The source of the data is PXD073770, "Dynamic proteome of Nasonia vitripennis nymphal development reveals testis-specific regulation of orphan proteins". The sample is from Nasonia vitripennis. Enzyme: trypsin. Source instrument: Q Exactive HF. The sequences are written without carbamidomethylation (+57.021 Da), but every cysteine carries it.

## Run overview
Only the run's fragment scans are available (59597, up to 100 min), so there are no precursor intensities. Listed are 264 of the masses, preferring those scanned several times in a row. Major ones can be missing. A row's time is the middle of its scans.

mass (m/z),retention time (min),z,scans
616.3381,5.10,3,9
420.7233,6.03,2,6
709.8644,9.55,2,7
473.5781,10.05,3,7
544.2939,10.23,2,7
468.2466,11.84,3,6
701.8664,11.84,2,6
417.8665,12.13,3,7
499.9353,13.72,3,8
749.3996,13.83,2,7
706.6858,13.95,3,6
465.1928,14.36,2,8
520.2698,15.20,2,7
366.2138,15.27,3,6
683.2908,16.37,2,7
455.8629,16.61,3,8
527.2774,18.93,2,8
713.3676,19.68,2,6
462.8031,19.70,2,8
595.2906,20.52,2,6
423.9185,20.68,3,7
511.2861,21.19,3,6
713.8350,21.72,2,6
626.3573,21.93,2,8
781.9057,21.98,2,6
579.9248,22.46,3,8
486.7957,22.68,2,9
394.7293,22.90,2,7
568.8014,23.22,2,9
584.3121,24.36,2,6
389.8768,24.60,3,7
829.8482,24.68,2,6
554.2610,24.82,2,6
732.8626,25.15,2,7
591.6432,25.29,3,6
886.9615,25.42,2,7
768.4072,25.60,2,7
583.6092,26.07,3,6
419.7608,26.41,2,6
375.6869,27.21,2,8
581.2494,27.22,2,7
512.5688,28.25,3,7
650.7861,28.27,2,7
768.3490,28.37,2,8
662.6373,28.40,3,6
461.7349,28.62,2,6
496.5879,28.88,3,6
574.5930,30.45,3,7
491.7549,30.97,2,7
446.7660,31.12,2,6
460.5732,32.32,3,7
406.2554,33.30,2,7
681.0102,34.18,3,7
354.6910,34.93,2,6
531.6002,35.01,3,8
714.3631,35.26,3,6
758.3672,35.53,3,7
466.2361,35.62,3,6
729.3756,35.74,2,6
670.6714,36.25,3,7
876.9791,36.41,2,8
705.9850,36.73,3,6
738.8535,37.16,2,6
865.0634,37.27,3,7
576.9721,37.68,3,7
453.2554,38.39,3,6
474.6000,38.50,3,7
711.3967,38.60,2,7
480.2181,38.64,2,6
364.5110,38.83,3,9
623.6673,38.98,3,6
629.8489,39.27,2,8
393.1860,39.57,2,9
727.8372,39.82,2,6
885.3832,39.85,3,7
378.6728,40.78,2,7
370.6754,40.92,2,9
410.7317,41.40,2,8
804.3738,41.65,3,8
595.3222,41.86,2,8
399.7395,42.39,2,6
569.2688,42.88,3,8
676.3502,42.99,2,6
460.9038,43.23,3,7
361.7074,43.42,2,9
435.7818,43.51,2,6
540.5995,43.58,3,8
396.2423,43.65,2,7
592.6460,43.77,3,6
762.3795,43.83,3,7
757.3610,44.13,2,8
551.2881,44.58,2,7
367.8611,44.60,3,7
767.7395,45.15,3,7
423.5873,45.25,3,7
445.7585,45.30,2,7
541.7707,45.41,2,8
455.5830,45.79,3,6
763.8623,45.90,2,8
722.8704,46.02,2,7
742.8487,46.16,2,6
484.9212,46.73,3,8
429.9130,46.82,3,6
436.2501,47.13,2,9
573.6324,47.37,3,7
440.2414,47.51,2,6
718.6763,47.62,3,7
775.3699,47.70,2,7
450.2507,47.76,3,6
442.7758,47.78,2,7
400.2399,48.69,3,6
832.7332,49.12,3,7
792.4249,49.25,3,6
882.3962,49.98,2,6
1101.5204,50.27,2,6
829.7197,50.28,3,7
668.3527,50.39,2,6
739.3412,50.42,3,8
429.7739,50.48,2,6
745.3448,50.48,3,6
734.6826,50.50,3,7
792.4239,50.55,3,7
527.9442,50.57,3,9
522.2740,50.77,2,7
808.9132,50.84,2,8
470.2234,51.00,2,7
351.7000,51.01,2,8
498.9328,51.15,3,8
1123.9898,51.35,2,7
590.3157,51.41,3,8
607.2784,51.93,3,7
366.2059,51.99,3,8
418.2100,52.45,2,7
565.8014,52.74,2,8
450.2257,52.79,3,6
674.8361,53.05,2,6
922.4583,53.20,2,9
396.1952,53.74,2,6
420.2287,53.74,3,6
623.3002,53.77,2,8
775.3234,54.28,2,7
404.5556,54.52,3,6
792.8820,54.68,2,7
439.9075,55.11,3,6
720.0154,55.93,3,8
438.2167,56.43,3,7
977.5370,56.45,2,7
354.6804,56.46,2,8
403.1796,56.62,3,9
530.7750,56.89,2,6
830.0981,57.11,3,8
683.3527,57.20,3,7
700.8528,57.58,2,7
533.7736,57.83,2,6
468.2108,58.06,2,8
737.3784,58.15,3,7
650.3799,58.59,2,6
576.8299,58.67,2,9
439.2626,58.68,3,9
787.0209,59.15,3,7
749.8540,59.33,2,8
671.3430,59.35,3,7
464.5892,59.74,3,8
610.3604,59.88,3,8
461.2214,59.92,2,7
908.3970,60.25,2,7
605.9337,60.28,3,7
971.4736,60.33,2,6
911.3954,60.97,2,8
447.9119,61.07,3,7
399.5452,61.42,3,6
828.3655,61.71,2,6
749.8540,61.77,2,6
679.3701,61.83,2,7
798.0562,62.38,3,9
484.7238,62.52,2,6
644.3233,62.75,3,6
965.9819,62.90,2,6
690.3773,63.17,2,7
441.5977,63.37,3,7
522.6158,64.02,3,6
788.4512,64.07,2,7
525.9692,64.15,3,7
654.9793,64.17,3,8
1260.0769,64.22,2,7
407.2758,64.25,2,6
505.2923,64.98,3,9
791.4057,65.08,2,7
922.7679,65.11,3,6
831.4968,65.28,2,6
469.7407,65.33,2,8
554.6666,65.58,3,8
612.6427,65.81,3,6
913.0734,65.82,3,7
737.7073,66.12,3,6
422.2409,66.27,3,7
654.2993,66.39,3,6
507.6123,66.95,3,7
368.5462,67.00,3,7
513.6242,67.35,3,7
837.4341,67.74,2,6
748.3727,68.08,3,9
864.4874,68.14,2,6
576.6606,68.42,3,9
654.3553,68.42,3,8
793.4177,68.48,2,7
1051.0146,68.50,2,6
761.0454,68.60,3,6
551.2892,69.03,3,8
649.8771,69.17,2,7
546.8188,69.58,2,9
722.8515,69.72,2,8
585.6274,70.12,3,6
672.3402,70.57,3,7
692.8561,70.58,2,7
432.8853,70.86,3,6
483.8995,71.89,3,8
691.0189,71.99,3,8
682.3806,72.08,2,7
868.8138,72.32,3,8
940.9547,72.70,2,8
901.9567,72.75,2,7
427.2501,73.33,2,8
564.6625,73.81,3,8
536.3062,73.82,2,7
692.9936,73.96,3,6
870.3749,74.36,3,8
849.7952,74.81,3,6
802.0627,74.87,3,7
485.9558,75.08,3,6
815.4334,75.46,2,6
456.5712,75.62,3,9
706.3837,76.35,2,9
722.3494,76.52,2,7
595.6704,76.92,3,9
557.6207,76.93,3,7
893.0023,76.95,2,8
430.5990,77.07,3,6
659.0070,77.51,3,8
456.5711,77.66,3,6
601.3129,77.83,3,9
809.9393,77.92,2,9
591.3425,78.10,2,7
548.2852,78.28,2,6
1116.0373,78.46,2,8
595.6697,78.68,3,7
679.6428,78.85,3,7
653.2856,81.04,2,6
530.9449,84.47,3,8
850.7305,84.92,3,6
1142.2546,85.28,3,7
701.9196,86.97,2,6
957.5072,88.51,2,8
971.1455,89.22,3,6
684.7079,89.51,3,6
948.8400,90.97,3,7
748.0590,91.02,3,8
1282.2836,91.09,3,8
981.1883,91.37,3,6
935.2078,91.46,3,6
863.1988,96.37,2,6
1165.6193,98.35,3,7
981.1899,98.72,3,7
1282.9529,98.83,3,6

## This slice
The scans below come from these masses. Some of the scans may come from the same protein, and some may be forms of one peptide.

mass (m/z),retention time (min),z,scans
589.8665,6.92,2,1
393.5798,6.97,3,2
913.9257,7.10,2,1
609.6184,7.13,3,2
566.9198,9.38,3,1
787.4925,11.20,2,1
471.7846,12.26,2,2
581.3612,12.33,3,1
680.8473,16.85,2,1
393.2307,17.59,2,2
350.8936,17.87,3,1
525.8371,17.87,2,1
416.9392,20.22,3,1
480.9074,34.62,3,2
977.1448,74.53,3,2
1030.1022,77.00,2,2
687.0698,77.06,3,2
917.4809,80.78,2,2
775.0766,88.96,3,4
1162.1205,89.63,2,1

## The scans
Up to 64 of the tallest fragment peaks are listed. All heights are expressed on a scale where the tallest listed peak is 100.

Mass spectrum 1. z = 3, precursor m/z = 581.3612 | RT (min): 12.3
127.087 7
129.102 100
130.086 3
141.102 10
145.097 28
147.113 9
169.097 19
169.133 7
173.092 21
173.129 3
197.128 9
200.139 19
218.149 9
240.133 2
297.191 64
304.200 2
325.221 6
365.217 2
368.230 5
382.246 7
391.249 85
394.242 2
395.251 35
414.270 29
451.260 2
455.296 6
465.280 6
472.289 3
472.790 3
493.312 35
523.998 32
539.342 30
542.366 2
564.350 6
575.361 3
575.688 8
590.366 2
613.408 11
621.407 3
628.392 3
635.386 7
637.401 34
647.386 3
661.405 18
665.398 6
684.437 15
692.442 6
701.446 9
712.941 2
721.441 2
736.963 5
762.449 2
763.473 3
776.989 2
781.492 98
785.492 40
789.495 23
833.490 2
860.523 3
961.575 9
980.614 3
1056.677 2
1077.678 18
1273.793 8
Match: ATPAKPVPAKPAAKPVAK, probability 0.99
From: Uncharacterized protein (100117990, A0A7M7HCH8)
Interpreted peaks:
  147.113 y(1)
  218.149 y(2)
  414.270 y(4)
  542.366 y(5)
  613.408 y(6)
  684.437 y(7)
  781.492 y(8)
  391.249 y(8)++
  455.296 y(9)++
  980.614 y(10)
  1077.678 y(11)
  539.342 y(11)++
  1273.793 y(13)
  637.401 y(13)++
  701.446 y(14)++
  736.963 y(15)++
  785.492 y(16)++
  523.998 y(16)+++
  173.092 b(2)
  665.398 b(7)
  762.449 b(8)
  833.490 b(9)
  961.575 b(10)
  129.102 y(1)-H2O
  130.086 y(1)-NH3
  200.139 y(2)-H2O
  776.989 y(16)-NH3++
  451.260 b(5)-H2O
  647.386 b(7)-H2O
  472.289 b(10)-H2O++
  145.097 a(2)
  575.361 prec-H2O+++
  575.688 prec-NH3+++
  141.102 PA-CO internal
  169.097 PA internal
  169.133 PV-CO internal
  197.128 PV internal
  240.133 PAA internal
  297.191 PAK internal
  325.221 KPV internal
  365.217 PVPA internal
  368.230 AKPA internal
  394.242 PAKP internal
  465.280 PAKPA internal
  493.312 PAKPV internal
  564.350 PAAKPV internal
  590.366 PAKPVP internal
  472.790 b(10)-H2O++ isotope

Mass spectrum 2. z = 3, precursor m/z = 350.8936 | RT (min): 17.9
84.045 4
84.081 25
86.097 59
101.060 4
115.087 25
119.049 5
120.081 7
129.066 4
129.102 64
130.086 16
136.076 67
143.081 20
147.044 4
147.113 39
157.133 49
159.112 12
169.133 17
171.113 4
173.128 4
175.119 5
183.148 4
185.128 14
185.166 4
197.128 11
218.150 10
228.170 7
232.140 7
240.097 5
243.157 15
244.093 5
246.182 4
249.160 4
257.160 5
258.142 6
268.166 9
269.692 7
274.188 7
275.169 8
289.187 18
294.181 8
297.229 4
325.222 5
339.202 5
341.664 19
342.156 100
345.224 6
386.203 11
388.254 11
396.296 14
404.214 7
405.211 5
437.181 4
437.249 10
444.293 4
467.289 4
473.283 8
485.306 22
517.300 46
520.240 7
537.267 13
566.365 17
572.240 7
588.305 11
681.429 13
Match: AAVKPVPVAAK, probability 0.99
From: Uncharacterized protein (100117990, A0A7M7HCH8)
Interpreted peaks:
  147.113 y(1)
  218.150 y(2)
  289.187 y(3)
  388.254 y(4)
  485.306 y(5)
  243.157 y(5)++
  681.429 y(7)
  143.081 b(2)
  566.365 b(6)
  129.102 y(1)-H2O
  130.086 y(1)-NH3
  275.169 b(6)-NH3++
  115.087 a(2)
  268.166 PVA internal
  294.181 PVP internal
  325.222 VKP internal
  339.202 PVAA internal
  84.081 immonium K-NH3

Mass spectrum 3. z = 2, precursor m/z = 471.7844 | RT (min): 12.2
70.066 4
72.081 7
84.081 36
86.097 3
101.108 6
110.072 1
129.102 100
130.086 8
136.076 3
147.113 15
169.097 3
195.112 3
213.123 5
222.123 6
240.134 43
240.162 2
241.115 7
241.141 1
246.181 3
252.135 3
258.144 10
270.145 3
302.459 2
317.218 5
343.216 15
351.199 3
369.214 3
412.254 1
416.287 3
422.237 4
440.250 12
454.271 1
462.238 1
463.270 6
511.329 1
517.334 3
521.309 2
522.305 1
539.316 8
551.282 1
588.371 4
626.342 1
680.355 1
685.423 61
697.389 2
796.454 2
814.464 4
Match: KEPATVAVK, probability 0.99
From: Uncharacterized protein (100122638, A0A7M7QGX3)
Interpreted peaks:
  147.113 y(1)
  246.181 y(2)
  317.218 y(3)
  416.287 y(4)
  517.334 y(5)
  588.371 y(6)
  685.423 y(7)
  343.216 y(7)++
  814.464 y(8)
  258.144 b(2)
  697.389 b(7)
  796.454 b(8)
  129.102 y(1)-H2O
  130.086 y(1)-NH3
  240.134 b(2)-H2O
  241.115 b(2)-NH3
  680.355 b(7)-NH3
  101.108 a(1)
  463.270 prec-NH3++
  169.097 PA internal
  252.135 PAT-H2O internal
  270.145 PAT internal
  369.214 PATV internal
  440.250 PATVA internal
  539.316 PATVAV internal
  70.066 immonium P
  72.081 immonium V
  84.081 immonium K-NH3

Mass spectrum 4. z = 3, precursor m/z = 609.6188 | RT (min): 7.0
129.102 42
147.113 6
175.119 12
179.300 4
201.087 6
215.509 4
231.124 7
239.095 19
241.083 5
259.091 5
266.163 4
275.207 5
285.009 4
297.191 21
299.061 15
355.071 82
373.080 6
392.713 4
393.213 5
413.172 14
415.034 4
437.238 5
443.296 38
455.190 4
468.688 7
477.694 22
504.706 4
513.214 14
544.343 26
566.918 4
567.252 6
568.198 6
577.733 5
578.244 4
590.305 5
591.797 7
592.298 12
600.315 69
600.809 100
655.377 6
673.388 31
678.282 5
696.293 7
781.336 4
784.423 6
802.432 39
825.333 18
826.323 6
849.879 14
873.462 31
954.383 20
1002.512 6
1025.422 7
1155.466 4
Match: KHEDGEEEAEETPAKK, probability 0.99
From: Uncharacterized protein (100117990, A0A7M7HCH8)
Interpreted peaks:
  147.113 y(1)
  275.207 y(2)
  443.296 y(4)
  544.343 y(5)
  673.388 y(6)
  802.432 y(7)
  873.462 y(8)
  437.238 y(8)++
  1002.512 y(9)
  781.336 y(14)++
  849.879 y(15)++
  566.918 y(15)+++
  266.163 b(2)
  567.252 b(5)
  696.293 b(6)
  825.333 b(7)
  413.172 b(7)++
  954.383 b(8)
  477.694 b(8)++
  1025.422 b(9)
  513.214 b(9)++
  577.733 b(10)++
  129.102 y(1)-H2O
  655.377 y(6)-H2O
  784.423 y(7)-H2O
  392.713 y(7)-H2O++
  393.213 y(7)-NH3++
  678.282 b(6)-H2O
  468.688 b(8)-H2O++
  504.706 b(9)-NH3++
  201.087 EA internal
  241.083 EE-H2O internal
  259.091 EE internal
  297.191 PAK internal

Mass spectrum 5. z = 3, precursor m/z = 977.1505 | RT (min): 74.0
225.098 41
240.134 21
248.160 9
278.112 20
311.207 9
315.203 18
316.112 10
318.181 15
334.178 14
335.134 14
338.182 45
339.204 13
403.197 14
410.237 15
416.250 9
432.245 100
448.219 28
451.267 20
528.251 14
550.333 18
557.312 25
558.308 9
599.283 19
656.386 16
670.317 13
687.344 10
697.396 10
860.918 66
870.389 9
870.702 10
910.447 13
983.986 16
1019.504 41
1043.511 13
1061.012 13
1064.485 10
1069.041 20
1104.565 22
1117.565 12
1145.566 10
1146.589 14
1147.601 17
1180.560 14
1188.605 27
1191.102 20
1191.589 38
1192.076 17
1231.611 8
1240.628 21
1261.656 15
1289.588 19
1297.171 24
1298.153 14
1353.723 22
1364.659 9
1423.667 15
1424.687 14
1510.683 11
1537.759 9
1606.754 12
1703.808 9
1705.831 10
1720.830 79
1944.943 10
Match: not identified

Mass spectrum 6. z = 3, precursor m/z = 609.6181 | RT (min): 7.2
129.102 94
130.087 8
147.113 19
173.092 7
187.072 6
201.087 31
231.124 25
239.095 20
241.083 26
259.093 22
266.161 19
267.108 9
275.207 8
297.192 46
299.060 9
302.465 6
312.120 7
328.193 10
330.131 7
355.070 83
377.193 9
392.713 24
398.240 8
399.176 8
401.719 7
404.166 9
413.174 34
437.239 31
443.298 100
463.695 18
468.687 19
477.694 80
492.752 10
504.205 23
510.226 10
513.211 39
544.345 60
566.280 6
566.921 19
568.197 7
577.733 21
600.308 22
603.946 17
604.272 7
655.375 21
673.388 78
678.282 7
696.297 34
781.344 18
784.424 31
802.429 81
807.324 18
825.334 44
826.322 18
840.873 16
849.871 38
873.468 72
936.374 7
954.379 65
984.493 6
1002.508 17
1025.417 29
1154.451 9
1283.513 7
The same precursor as scan 4 and at about the same time. Shared peaks include that scan's y(6), y(7), y(8), y(8)++, y(9), y(14)++, y(15)++ and y(15)+++.
Match: KHEDGEEEAEETPAKK, probability 0.99
From: Uncharacterized protein (100117990, A0A7M7HCH8)
Interpreted peaks:
  147.113 y(1)
  275.207 y(2)
  443.298 y(4)
  544.345 y(5)
  673.388 y(6)
  802.429 y(7)
  401.719 y(7)++
  873.468 y(8)
  437.239 y(8)++
  1002.508 y(9)
  566.280 y(10)++
  781.344 y(14)++
  849.871 y(15)++
  566.921 y(15)+++
  266.161 b(2)
  510.226 b(4)
  696.297 b(6)
  825.334 b(7)
  413.174 b(7)++
  954.379 b(8)
  477.694 b(8)++
  1025.417 b(9)
  513.211 b(9)++
  1154.451 b(10)
  577.733 b(10)++
  1283.513 b(11)
  840.873 b(15)++
  129.102 y(1)-H2O
  130.087 y(1)-NH3
  655.375 y(6)-H2O
  328.193 y(6)-H2O++
  784.424 y(7)-H2O
  392.713 y(7)-H2O++
  984.493 y(9)-H2O
  492.752 y(9)-H2O++
  377.193 b(3)-H2O
  678.282 b(6)-H2O
  807.324 b(7)-H2O
  404.166 b(7)-H2O++
  936.374 b(8)-H2O
  468.687 b(8)-H2O++
  504.205 b(9)-H2O++
  603.946 prec-NH3+++
  173.092 EA-CO internal
  187.072 GE internal
  201.087 EA internal
  241.083 EE-H2O internal
  259.093 EE internal
  267.108 HE internal
  297.192 PAK internal
  312.120 EEA-H2O internal
  330.131 EEA internal
  398.240 TPAK internal

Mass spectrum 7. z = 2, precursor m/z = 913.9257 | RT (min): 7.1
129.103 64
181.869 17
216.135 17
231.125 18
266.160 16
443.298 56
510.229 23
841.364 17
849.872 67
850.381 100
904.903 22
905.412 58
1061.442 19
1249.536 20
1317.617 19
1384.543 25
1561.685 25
Same neutral mass as scan 4, at another charge and at about the same time. Recurring here: that scan's b(2), y(4) and y(15)++.
Match: KHEDGEEEAEETPAKK, probability 0.90
From: Uncharacterized protein (100117990, A0A7M7HCH8)
Interpreted peaks:
  443.298 y(4)
  1317.617 y(12)
  1561.685 y(14)
  849.872 y(15)++
  266.160 b(2)
  510.229 b(4)
  1384.543 b(12)
  129.103 y(1)-H2O
  841.364 y(15)-NH3++
  905.412 prec-NH3++
  850.381 y(15)++ isotope

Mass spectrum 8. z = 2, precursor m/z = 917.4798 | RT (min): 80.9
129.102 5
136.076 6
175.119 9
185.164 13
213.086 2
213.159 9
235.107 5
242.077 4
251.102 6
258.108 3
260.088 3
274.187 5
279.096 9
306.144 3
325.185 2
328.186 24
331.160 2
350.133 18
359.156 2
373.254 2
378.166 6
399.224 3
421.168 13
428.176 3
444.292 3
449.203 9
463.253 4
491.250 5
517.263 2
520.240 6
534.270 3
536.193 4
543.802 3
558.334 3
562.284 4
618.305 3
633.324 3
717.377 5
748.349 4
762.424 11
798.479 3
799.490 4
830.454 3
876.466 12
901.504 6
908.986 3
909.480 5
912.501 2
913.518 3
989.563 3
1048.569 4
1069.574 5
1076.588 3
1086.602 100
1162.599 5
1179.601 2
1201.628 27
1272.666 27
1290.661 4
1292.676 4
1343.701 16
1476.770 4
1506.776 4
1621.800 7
Match: IVDYAADPLNGFNAVVR, probability 0.99
From: Uncharacterized protein (100122638, A0A7M7QGX3)
Interpreted peaks:
  175.119 y(1)
  274.187 y(2)
  373.254 y(3)
  444.292 y(4)
  558.334 y(5)
  762.424 y(7)
  876.466 y(8)
  1086.602 y(10)
  543.802 y(10)++
  1201.628 y(11)
  1272.666 y(12)
  1343.701 y(13)
  1506.776 y(14)
  1621.800 y(15)
  213.159 b(2)
  328.186 b(3)
  491.250 b(4)
  562.284 b(5)
  633.324 b(6)
  748.349 b(7)
  1069.574 y(10)-NH3
  185.164 a(2)
  463.253 a(4)
  213.086 DP internal
  235.107 YA internal
  251.102 DY-CO internal
  258.108 AAD internal
  279.096 DY internal
  306.144 YAA internal
  325.185 PLN internal
  350.133 DYA internal
  378.166 VDY internal
  421.168 DYAA internal
  449.203 VDYA internal
  136.076 immonium Y

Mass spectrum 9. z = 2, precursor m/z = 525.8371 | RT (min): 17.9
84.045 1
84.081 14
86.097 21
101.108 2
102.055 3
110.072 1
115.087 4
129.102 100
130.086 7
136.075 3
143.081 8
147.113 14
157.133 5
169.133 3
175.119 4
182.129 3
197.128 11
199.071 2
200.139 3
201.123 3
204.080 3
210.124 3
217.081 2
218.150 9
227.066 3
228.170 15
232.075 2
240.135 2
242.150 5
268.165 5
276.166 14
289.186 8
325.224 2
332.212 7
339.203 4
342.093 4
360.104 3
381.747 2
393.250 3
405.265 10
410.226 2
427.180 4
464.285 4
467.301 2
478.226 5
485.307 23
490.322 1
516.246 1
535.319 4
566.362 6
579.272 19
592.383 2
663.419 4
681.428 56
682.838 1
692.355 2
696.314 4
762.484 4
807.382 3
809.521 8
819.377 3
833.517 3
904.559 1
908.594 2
Same neutral mass as scan 2, at another charge and at about the same time. Recurring here: that scan's b(2), b(6), y(1), y(2), y(3), y(5) and y(7).
Match: AAVKPVPVAAK, probability 0.99
From: Uncharacterized protein (100117990, A0A7M7HCH8)
Interpreted peaks:
  147.113 y(1)
  218.150 y(2)
  289.186 y(3)
  485.307 y(5)
  681.428 y(7)
  809.521 y(8)
  405.265 y(8)++
  908.594 y(9)
  490.322 y(10)++
  143.081 b(2)
  242.150 b(3)
  467.301 b(5)
  566.362 b(6)
  663.419 b(7)
  332.212 b(7)++
  762.484 b(8)
  381.747 b(8)++
  833.517 b(9)
  904.559 b(10)
  129.102 y(1)-H2O
  130.086 y(1)-NH3
  200.139 y(2)-H2O
  201.123 y(2)-NH3
  115.087 a(2)
  268.165 PVA internal
  325.224 VKP internal
  339.203 PVAA internal
  393.250 PVPV internal
  464.285 PVPVA internal
  535.319 PVPVAA internal
  84.081 immonium K-NH3
  101.108 immonium K
Looks chimeric with: EDDITSDTR (2+, m/z 526.23): y(1) 175.119, y(2) 276.166, b(3) 360.104, y(4) 478.226, y(5) 579.272, y(6) 692.355, y(7) 807.382

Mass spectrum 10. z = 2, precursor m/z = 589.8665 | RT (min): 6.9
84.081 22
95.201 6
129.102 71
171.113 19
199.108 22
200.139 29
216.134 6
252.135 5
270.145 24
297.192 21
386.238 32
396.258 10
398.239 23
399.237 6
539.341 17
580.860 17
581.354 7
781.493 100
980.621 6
Match: TPAKPVAKPAAK, probability 0.90
From: Uncharacterized protein (100117990, A0A7M7HCH8)
Interpreted peaks:
  386.238 y(4)
  781.493 y(8)
  980.621 y(10)
  539.341 y(11)++
  199.108 b(2)
  270.145 b(3)
  398.239 b(4)
  129.102 y(1)-H2O
  200.139 y(2)-H2O
  252.135 b(3)-H2O
  171.113 a(2)
  580.860 prec-H2O++
  581.354 prec-NH3++
  297.192 PAK internal
  396.258 AKPV internal
  84.081 immonium K-NH3

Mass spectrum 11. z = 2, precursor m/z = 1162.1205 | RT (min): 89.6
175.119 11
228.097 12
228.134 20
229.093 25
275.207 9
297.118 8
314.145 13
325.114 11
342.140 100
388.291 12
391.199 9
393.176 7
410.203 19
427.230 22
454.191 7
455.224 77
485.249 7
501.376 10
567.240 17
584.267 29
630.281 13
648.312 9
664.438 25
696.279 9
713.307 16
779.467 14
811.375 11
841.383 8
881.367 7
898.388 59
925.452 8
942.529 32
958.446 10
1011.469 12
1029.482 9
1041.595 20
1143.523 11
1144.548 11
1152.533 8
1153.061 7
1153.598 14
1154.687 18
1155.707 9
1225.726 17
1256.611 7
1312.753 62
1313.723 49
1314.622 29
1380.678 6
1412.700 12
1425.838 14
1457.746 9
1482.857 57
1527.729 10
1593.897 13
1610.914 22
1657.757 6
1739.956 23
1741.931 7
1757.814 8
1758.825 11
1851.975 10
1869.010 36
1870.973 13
Match: [Acetyl]-ANNIEEQGISALVYDYLLKK, probability 0.90
From: Uncharacterized protein (100117990, A0A7M7HCH8)
Interpreted peaks:
  275.207 y(2)
  388.291 y(3)
  501.376 y(4)
  664.438 y(5)
  779.467 y(6)
  942.529 y(7)
  1041.595 y(8)
  1154.687 y(9)
  1225.726 y(10)
  1312.753 y(11)
  1425.838 y(12)
  1482.857 y(13)
  1610.914 y(14)
  1739.956 y(15)
  1869.010 y(16)
  228.097 b(2)
  342.140 b(3)
  455.224 b(4)
  584.267 b(5)
  713.307 b(6)
  898.388 b(8)
  1011.469 b(9)
  1593.897 y(14)-NH3
  1851.975 y(16)-NH3
  325.114 b(3)-NH3
  567.240 b(5)-NH3
  696.279 b(6)-NH3
  881.367 b(8)-NH3
  1527.729 b(14)-NH3
  314.145 a(3)
  427.230 a(4)
  1153.598 prec-NH3++
  228.134 NI internal
  229.093 NN internal

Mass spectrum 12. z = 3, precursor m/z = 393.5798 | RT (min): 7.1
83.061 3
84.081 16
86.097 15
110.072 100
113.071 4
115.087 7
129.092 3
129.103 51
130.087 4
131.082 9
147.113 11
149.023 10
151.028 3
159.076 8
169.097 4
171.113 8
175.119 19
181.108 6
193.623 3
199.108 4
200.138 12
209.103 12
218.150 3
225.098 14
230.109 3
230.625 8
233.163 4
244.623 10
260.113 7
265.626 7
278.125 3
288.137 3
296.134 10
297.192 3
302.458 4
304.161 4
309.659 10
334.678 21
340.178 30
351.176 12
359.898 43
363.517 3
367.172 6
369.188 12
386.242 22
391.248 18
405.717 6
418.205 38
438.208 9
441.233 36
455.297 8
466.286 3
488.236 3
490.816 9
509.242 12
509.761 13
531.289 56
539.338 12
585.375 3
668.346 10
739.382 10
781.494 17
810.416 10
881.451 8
The same neutral mass as scan 10, in a different charge state and at about the same time. Shared peaks include scan 10's b(2), y(4), y(8) and y(11)++.
Match: TPAKPVAKPAAK, probability 0.90
From: Uncharacterized protein (100117990, A0A7M7HCH8)
Interpreted peaks:
  147.113 y(1)
  218.150 y(2)
  386.242 y(4)
  193.623 y(4)++
  585.375 y(6)
  781.494 y(8)
  391.248 y(8)++
  455.297 y(9)++
  490.816 y(10)++
  539.338 y(11)++
  359.898 y(11)+++
  199.108 b(2)
  129.103 y(1)-H2O
  130.087 y(1)-NH3
  200.138 y(2)-H2O
  171.113 a(2)
  84.081 immonium K-NH3
Looks chimeric with: ASHAAAHLNER (3+, m/z 392.87): b(2) 159.076, y(1) 175.119, b(3) 296.134, y(2) 304.161, b(4) 367.172, y(3) 418.205, b(5) 438.208, y(4) 531.289, y(5) 668.346, y(6) 739.382, y(7) 810.416

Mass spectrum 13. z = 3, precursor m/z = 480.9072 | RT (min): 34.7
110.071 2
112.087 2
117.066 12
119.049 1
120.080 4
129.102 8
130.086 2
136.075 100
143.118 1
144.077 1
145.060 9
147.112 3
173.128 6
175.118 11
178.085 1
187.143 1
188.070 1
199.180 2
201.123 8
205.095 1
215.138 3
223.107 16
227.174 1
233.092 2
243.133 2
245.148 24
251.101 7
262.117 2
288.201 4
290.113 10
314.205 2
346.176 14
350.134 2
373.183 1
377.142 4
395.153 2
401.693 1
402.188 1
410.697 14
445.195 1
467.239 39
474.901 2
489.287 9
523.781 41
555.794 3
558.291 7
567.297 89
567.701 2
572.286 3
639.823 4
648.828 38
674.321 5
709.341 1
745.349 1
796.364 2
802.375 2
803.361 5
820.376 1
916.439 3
Match: GSYSLLESDGTRR, probability 0.99
From: Uncharacterized protein (100122638, A0A7M7QGX3)
Interpreted peaks:
  175.118 y(1)
  489.287 y(4)
  245.148 y(4)++
  346.176 y(6)++
  410.697 y(7)++
  467.239 y(8)++
  523.781 y(9)++
  567.297 y(10)++
  648.828 y(11)++
  145.060 b(2)
  395.153 b(4)
  674.321 y(6)-NH3
  802.375 y(7)-H2O
  803.361 y(7)-NH3
  401.693 y(7)-H2O++
  402.188 y(7)-NH3++
  916.439 y(8)-NH3
  558.291 y(10)-H2O++
  639.823 y(11)-H2O++
  290.113 b(3)-H2O
  377.142 b(4)-H2O
  117.066 a(2)
  474.901 prec-H2O+++
  173.128 SL-CO internal
  199.180 LL-CO internal
  201.123 SL internal
  215.138 LE-CO internal
  223.107 SY-CO internal
  227.174 LL internal
  233.092 SY-H2O internal
  243.133 LE internal
  251.101 SY internal
  314.205 SLL internal
  112.087 immonium R-NH3
  136.075 immonium Y

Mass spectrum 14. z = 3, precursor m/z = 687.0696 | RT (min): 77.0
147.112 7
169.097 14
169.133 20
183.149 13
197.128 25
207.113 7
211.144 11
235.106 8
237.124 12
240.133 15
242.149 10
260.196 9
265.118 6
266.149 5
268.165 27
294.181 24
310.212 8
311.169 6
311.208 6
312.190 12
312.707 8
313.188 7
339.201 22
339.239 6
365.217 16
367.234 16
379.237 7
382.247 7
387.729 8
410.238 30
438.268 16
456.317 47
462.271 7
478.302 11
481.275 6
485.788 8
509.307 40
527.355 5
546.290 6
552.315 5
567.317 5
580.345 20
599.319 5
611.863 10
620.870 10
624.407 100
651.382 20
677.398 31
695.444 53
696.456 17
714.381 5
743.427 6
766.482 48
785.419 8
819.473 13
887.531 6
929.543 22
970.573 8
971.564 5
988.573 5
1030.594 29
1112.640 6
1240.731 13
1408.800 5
Match: AAPVAVAAPAPLTYAAPAPVIK, probability 0.99
From: Uncharacterized protein (100122638, A0A7M7QGX3)
Interpreted peaks:
  147.112 y(1)
  260.196 y(2)
  456.317 y(4)
  527.355 y(5)
  624.407 y(6)
  312.707 y(6)++
  695.444 y(7)
  766.482 y(8)
  929.543 y(9)
  1030.594 y(10)
  1240.731 y(12)
  620.870 y(12)++
  240.133 b(3)
  339.201 b(4)
  410.238 b(5)
  509.307 b(6)
  580.345 b(7)
  651.382 b(8)
  819.473 b(10)
  611.863 y(12)-H2O++
  1112.640 b(13)-H2O
  311.208 a(4)
  382.247 a(5)
  169.097 AP internal
  169.133 PV-CO internal
  183.149 PL-CO internal
  197.128 PV internal
  207.113 YA-CO internal
  211.144 PL internal
  235.106 YA internal
  237.124 TY-CO internal
  242.149 AVA internal
  265.118 TY internal
  266.149 PAP internal
  268.165 APV internal
  294.181 PLT-H2O internal
  310.212 PVI internal
  311.169 AAPA internal
  312.190 PLT internal
  313.188 AVAA internal
  365.217 PAPV internal
  367.234 PVAV internal
  438.268 PVAVA internal
  478.302 PAPVI internal
  546.290 PLTYA internal

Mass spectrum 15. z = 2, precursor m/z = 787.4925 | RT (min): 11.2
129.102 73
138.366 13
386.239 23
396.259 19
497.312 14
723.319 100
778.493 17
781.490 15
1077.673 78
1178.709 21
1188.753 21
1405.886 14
Match: APVKTPAKPVAKPAAK, probability 0.90
From: Uncharacterized protein (100117990, A0A7M7HCH8)
Interpreted peaks:
  386.239 y(4)
  781.490 y(8)
  1077.673 y(11)
  1178.709 y(12)
  1405.886 y(14)
  396.259 b(4)
  497.312 b(5)
  1188.753 b(12)
  129.102 y(1)-H2O
  778.493 prec-H2O++

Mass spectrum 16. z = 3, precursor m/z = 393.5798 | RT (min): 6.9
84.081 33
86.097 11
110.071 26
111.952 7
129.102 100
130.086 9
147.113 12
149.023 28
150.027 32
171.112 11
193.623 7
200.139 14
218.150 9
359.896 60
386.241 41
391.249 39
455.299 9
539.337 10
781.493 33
Same precursor as scan 12 and at about the same time. Recurring here: that scan's y(2), y(4), y(4)++, y(8), y(8)++, y(9)++, y(11)++ and y(11)+++.
Match: TPAKPVAKPAAK, probability 0.99
From: Uncharacterized protein (100117990, A0A7M7HCH8)
Interpreted peaks:
  147.113 y(1)
  218.150 y(2)
  386.241 y(4)
  193.623 y(4)++
  781.493 y(8)
  391.249 y(8)++
  455.299 y(9)++
  539.337 y(11)++
  359.896 y(11)+++
  129.102 y(1)-H2O
  130.086 y(1)-NH3
  200.139 y(2)-H2O
  171.112 a(2)
  84.081 immonium K-NH3

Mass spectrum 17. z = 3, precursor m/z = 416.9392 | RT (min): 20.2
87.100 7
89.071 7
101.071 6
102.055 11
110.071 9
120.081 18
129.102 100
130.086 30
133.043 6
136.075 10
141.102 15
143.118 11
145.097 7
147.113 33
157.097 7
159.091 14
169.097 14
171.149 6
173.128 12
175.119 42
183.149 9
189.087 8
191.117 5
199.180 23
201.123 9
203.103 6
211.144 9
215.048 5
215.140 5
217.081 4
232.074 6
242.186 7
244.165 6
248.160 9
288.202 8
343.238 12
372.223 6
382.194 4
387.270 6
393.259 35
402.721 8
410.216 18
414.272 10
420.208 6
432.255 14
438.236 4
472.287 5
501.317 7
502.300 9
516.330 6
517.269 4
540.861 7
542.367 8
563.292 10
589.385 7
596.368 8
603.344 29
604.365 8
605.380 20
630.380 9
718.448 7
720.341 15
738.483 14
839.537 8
Match: APLKTPVKAPVK, probability 0.99
From: Uncharacterized protein (100117990, A0A7M7HCH8)
Interpreted peaks:
  147.113 y(1)
  343.238 y(3)
  414.272 y(4)
  542.367 y(5)
  738.483 y(7)
  839.537 y(8)
  540.861 y(10)++
  589.385 y(11)++
  393.259 y(11)+++
  169.097 b(2)
  129.102 y(1)-H2O
  130.086 y(1)-NH3
  141.102 a(2)

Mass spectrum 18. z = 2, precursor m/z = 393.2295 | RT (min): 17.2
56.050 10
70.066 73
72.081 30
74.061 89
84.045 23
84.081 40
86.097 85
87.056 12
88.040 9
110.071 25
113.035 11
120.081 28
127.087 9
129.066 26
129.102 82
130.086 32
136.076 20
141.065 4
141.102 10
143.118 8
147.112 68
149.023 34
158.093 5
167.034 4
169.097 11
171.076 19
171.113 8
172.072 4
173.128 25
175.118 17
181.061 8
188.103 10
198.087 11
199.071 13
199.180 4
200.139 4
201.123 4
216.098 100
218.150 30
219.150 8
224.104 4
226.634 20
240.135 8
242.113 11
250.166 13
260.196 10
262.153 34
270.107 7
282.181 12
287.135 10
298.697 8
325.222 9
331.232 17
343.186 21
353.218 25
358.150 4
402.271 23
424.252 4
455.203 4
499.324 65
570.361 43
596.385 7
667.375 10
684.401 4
Match: TNAPALAK, probability 0.99
From: Uncharacterized protein (100117990, A0A7M7HCH8)
Interpreted peaks:
  147.112 y(1)
  218.150 y(2)
  331.232 y(3)
  402.271 y(4)
  499.324 y(5)
  250.166 y(5)++
  570.361 y(6)
  684.401 y(7)
  216.098 b(2)
  287.135 b(3)
  129.102 y(1)-H2O
  130.086 y(1)-NH3
  200.139 y(2)-H2O
  201.123 y(2)-NH3
  667.375 y(7)-NH3
  198.087 b(2)-H2O
  199.071 b(2)-NH3
  270.107 b(3)-NH3
  74.061 a(1)
  188.103 a(2)
  141.102 AP-CO internal
  169.097 AP internal
  240.135 APA internal
  282.181 PAL internal
  353.218 APAL internal
  70.066 immonium P
  84.081 immonium K-NH3
  86.097 immonium L/I
  87.056 immonium N

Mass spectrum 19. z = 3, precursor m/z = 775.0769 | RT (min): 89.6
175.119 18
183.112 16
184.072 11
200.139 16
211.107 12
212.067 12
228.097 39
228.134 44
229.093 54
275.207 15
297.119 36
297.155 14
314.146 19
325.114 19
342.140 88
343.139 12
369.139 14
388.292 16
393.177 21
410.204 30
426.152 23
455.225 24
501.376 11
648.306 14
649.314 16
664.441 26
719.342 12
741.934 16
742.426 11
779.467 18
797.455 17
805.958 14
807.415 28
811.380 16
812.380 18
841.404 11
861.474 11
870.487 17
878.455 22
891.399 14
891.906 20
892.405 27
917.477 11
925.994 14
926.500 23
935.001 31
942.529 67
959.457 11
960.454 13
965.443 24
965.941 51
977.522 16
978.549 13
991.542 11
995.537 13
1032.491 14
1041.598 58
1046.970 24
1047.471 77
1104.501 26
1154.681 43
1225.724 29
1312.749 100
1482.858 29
Same neutral mass as scan 11, at another charge and at about the same time. The peaks in common include that scan's y(5), y(6), y(7), y(8), y(9), y(10), y(11) and y(13).
Match: [Acetyl]-ANNIEEQGISALVYDYLLKK, probability 0.99
From: Uncharacterized protein (100117990, A0A7M7HCH8)
Interpreted peaks:
  275.207 y(2)
  388.292 y(3)
  501.376 y(4)
  664.441 y(5)
  779.467 y(6)
  942.529 y(7)
  1041.598 y(8)
  1154.681 y(9)
  1225.724 y(10)
  1312.749 y(11)
  1482.858 y(13)
  741.934 y(13)++
  805.958 y(14)++
  870.487 y(15)++
  935.001 y(16)++
  991.542 y(17)++
  228.097 b(2)
  342.140 b(3)
  455.225 b(4)
  797.455 y(14)-NH3++
  861.474 y(15)-H2O++
  925.994 y(16)-H2O++
  926.500 y(16)-NH3++
  325.114 b(3)-NH3
  314.146 a(3)
  200.139 NI-CO internal
  228.134 NI internal
  229.093 NN internal
Looks chimeric with: GVQYLNEIKDSVVAGFQWAAK (3+, m/z 775.08): y(7) 807.415, y(8) 878.455, b(8) 917.477, y(9) 977.522

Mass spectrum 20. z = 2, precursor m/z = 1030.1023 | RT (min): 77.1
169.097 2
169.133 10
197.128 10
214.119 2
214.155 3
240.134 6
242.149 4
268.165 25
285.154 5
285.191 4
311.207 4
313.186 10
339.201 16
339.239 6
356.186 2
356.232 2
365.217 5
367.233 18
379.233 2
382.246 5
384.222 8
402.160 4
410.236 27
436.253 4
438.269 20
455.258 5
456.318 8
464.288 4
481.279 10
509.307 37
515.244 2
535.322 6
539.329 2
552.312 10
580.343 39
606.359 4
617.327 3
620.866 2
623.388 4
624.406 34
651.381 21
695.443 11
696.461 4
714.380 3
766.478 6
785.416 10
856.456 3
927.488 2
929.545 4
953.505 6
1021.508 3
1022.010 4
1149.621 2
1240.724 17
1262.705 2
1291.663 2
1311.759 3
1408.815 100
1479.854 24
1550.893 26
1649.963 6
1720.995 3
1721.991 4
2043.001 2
Same neutral mass as scan 14, at another charge and at about the same time. Shared peaks include that scan's b(8), y(4), y(6), y(7), y(8), y(9), y(12) and y(12)++.
Match: AAPVAVAAPAPLTYAAPAPVIK, probability 0.99
From: Uncharacterized protein (100122638, A0A7M7QGX3)
Interpreted peaks:
  456.318 y(4)
  624.406 y(6)
  695.443 y(7)
  766.478 y(8)
  929.545 y(9)
  1240.724 y(12)
  620.866 y(12)++
  1311.759 y(13)
  1408.815 y(14)
  1479.854 y(15)
  1550.893 y(16)
  1649.963 y(17)
  1720.995 y(18)
  240.134 b(3)
  339.201 b(4)
  410.236 b(5)
  509.307 b(6)
  580.343 b(7)
  651.381 b(8)
  311.207 a(4)
  382.246 a(5)
  623.388 a(8)
  169.097 AP internal
  169.133 PV-CO internal
  197.128 PV internal
  242.149 AVA internal
  268.165 APV internal
  313.186 AVAA internal
  365.217 PAPV internal
  367.233 PVAV internal
  379.233 PAPL internal
  438.269 PVAVA internal
  617.327 PLTYAA internal
  1721.991 y(18) isotope

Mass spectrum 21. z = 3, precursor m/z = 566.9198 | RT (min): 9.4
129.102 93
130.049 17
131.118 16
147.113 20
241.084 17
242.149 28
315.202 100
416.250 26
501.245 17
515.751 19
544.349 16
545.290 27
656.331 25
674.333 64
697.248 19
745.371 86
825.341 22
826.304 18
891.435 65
Against scan 6, the neutral mass is about 128.09 Da lighter. The peaks in common include that scan's b(7) and y(1). Moved by the same mass: scan 6's y(4) to 315.202 (y(3) here), y(5) to 416.250 (y(4) here), y(6) to 545.290 (y(5) here), y(7) to 674.333 (y(6) here), y(8) to 745.371 (y(7) here).
Match: KHEDGEEEAEETPAK, probability 0.99
From: Uncharacterized protein (100117990, A0A7M7HCH8)
Interpreted peaks:
  147.113 y(1)
  315.202 y(3)
  416.250 y(4)
  545.290 y(5)
  674.333 y(6)
  745.371 y(7)
  825.341 b(7)
  129.102 y(1)-H2O
  656.331 y(6)-H2O

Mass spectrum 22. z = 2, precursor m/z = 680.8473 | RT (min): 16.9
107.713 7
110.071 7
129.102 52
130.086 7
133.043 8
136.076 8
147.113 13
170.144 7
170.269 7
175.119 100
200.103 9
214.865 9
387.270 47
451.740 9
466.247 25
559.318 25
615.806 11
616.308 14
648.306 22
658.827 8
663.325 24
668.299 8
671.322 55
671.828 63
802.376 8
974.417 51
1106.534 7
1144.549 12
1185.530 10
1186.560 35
Match: AQTETRDGDLVR, probability 0.90
From: Uncharacterized protein (100122638, A0A7M7QGX3)
Interpreted peaks:
  175.119 y(1)
  387.270 y(3)
  559.318 y(5)
  466.247 y(8)++
  200.103 b(2)
  802.376 b(7)
  974.417 b(9)
  1186.560 b(11)
  1144.549 y(10)-NH3
  671.828 prec-H2O++

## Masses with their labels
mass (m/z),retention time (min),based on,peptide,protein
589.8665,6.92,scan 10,TPAKPVAKPAAK,Uncharacterized protein (A0A7M7HCH8)
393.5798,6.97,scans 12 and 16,TPAKPVAKPAAK,Uncharacterized protein (A0A7M7HCH8)
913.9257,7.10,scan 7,KHEDGEEEAEETPAKK,Uncharacterized protein (A0A7M7HCH8)
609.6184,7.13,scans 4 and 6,KHEDGEEEAEETPAKK,Uncharacterized protein (A0A7M7HCH8)
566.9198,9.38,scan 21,KHEDGEEEAEETPAK,Uncharacterized protein (A0A7M7HCH8)
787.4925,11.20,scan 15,APVKTPAKPVAKPAAK,Uncharacterized protein (A0A7M7HCH8)
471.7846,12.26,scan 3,KEPATVAVK,Uncharacterized protein (A0A7M7QGX3)
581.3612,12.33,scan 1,ATPAKPVPAKPAAKPVAK,Uncharacterized protein (A0A7M7HCH8)
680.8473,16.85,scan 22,AQTETRDGDLVR,Uncharacterized protein (A0A7M7QGX3)
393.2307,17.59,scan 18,TNAPALAK,Uncharacterized protein (A0A7M7HCH8)
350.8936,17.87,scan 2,AAVKPVPVAAK,Uncharacterized protein (A0A7M7HCH8)
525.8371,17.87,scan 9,AAVKPVPVAAK,Uncharacterized protein (A0A7M7HCH8)
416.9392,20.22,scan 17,APLKTPVKAPVK,Uncharacterized protein (A0A7M7HCH8)
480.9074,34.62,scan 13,GSYSLLESDGTRR,Uncharacterized protein (A0A7M7QGX3)
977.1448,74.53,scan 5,unknown,-
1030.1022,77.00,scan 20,AAPVAVAAPAPLTYAAPAPVIK,Uncharacterized protein (A0A7M7QGX3)
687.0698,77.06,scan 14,AAPVAVAAPAPLTYAAPAPVIK,Uncharacterized protein (A0A7M7QGX3)
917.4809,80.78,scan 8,IVDYAADPLNGFNAVVR,Uncharacterized protein (A0A7M7QGX3)
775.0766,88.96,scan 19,[Acetyl]-ANNIEEQGISALVYDYLLKK,Uncharacterized protein (A0A7M7HCH8)
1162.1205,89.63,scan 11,[Acetyl]-ANNIEEQGISALVYDYLLKK,Uncharacterized protein (A0A7M7HCH8)

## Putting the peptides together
- Scans 1, 2, 4, 6, 7, 9, 10, 11, 12, 15, 16, 17, 18, 19 and 21: 9 peptides of Uncharacterized protein (100117990, A0A7M7HCH8). These scans cover residues 2-21, 33-40, 160-175, 200-211, 233-243, 262-279 and 505-520 of its 684 residues.
- Scans 3, 8, 13, 14, 20 and 22: 5 peptides of Uncharacterized protein (100122638, A0A7M7QGX3). These scans cover residues 99-149 and 167-188 of its 256 residues.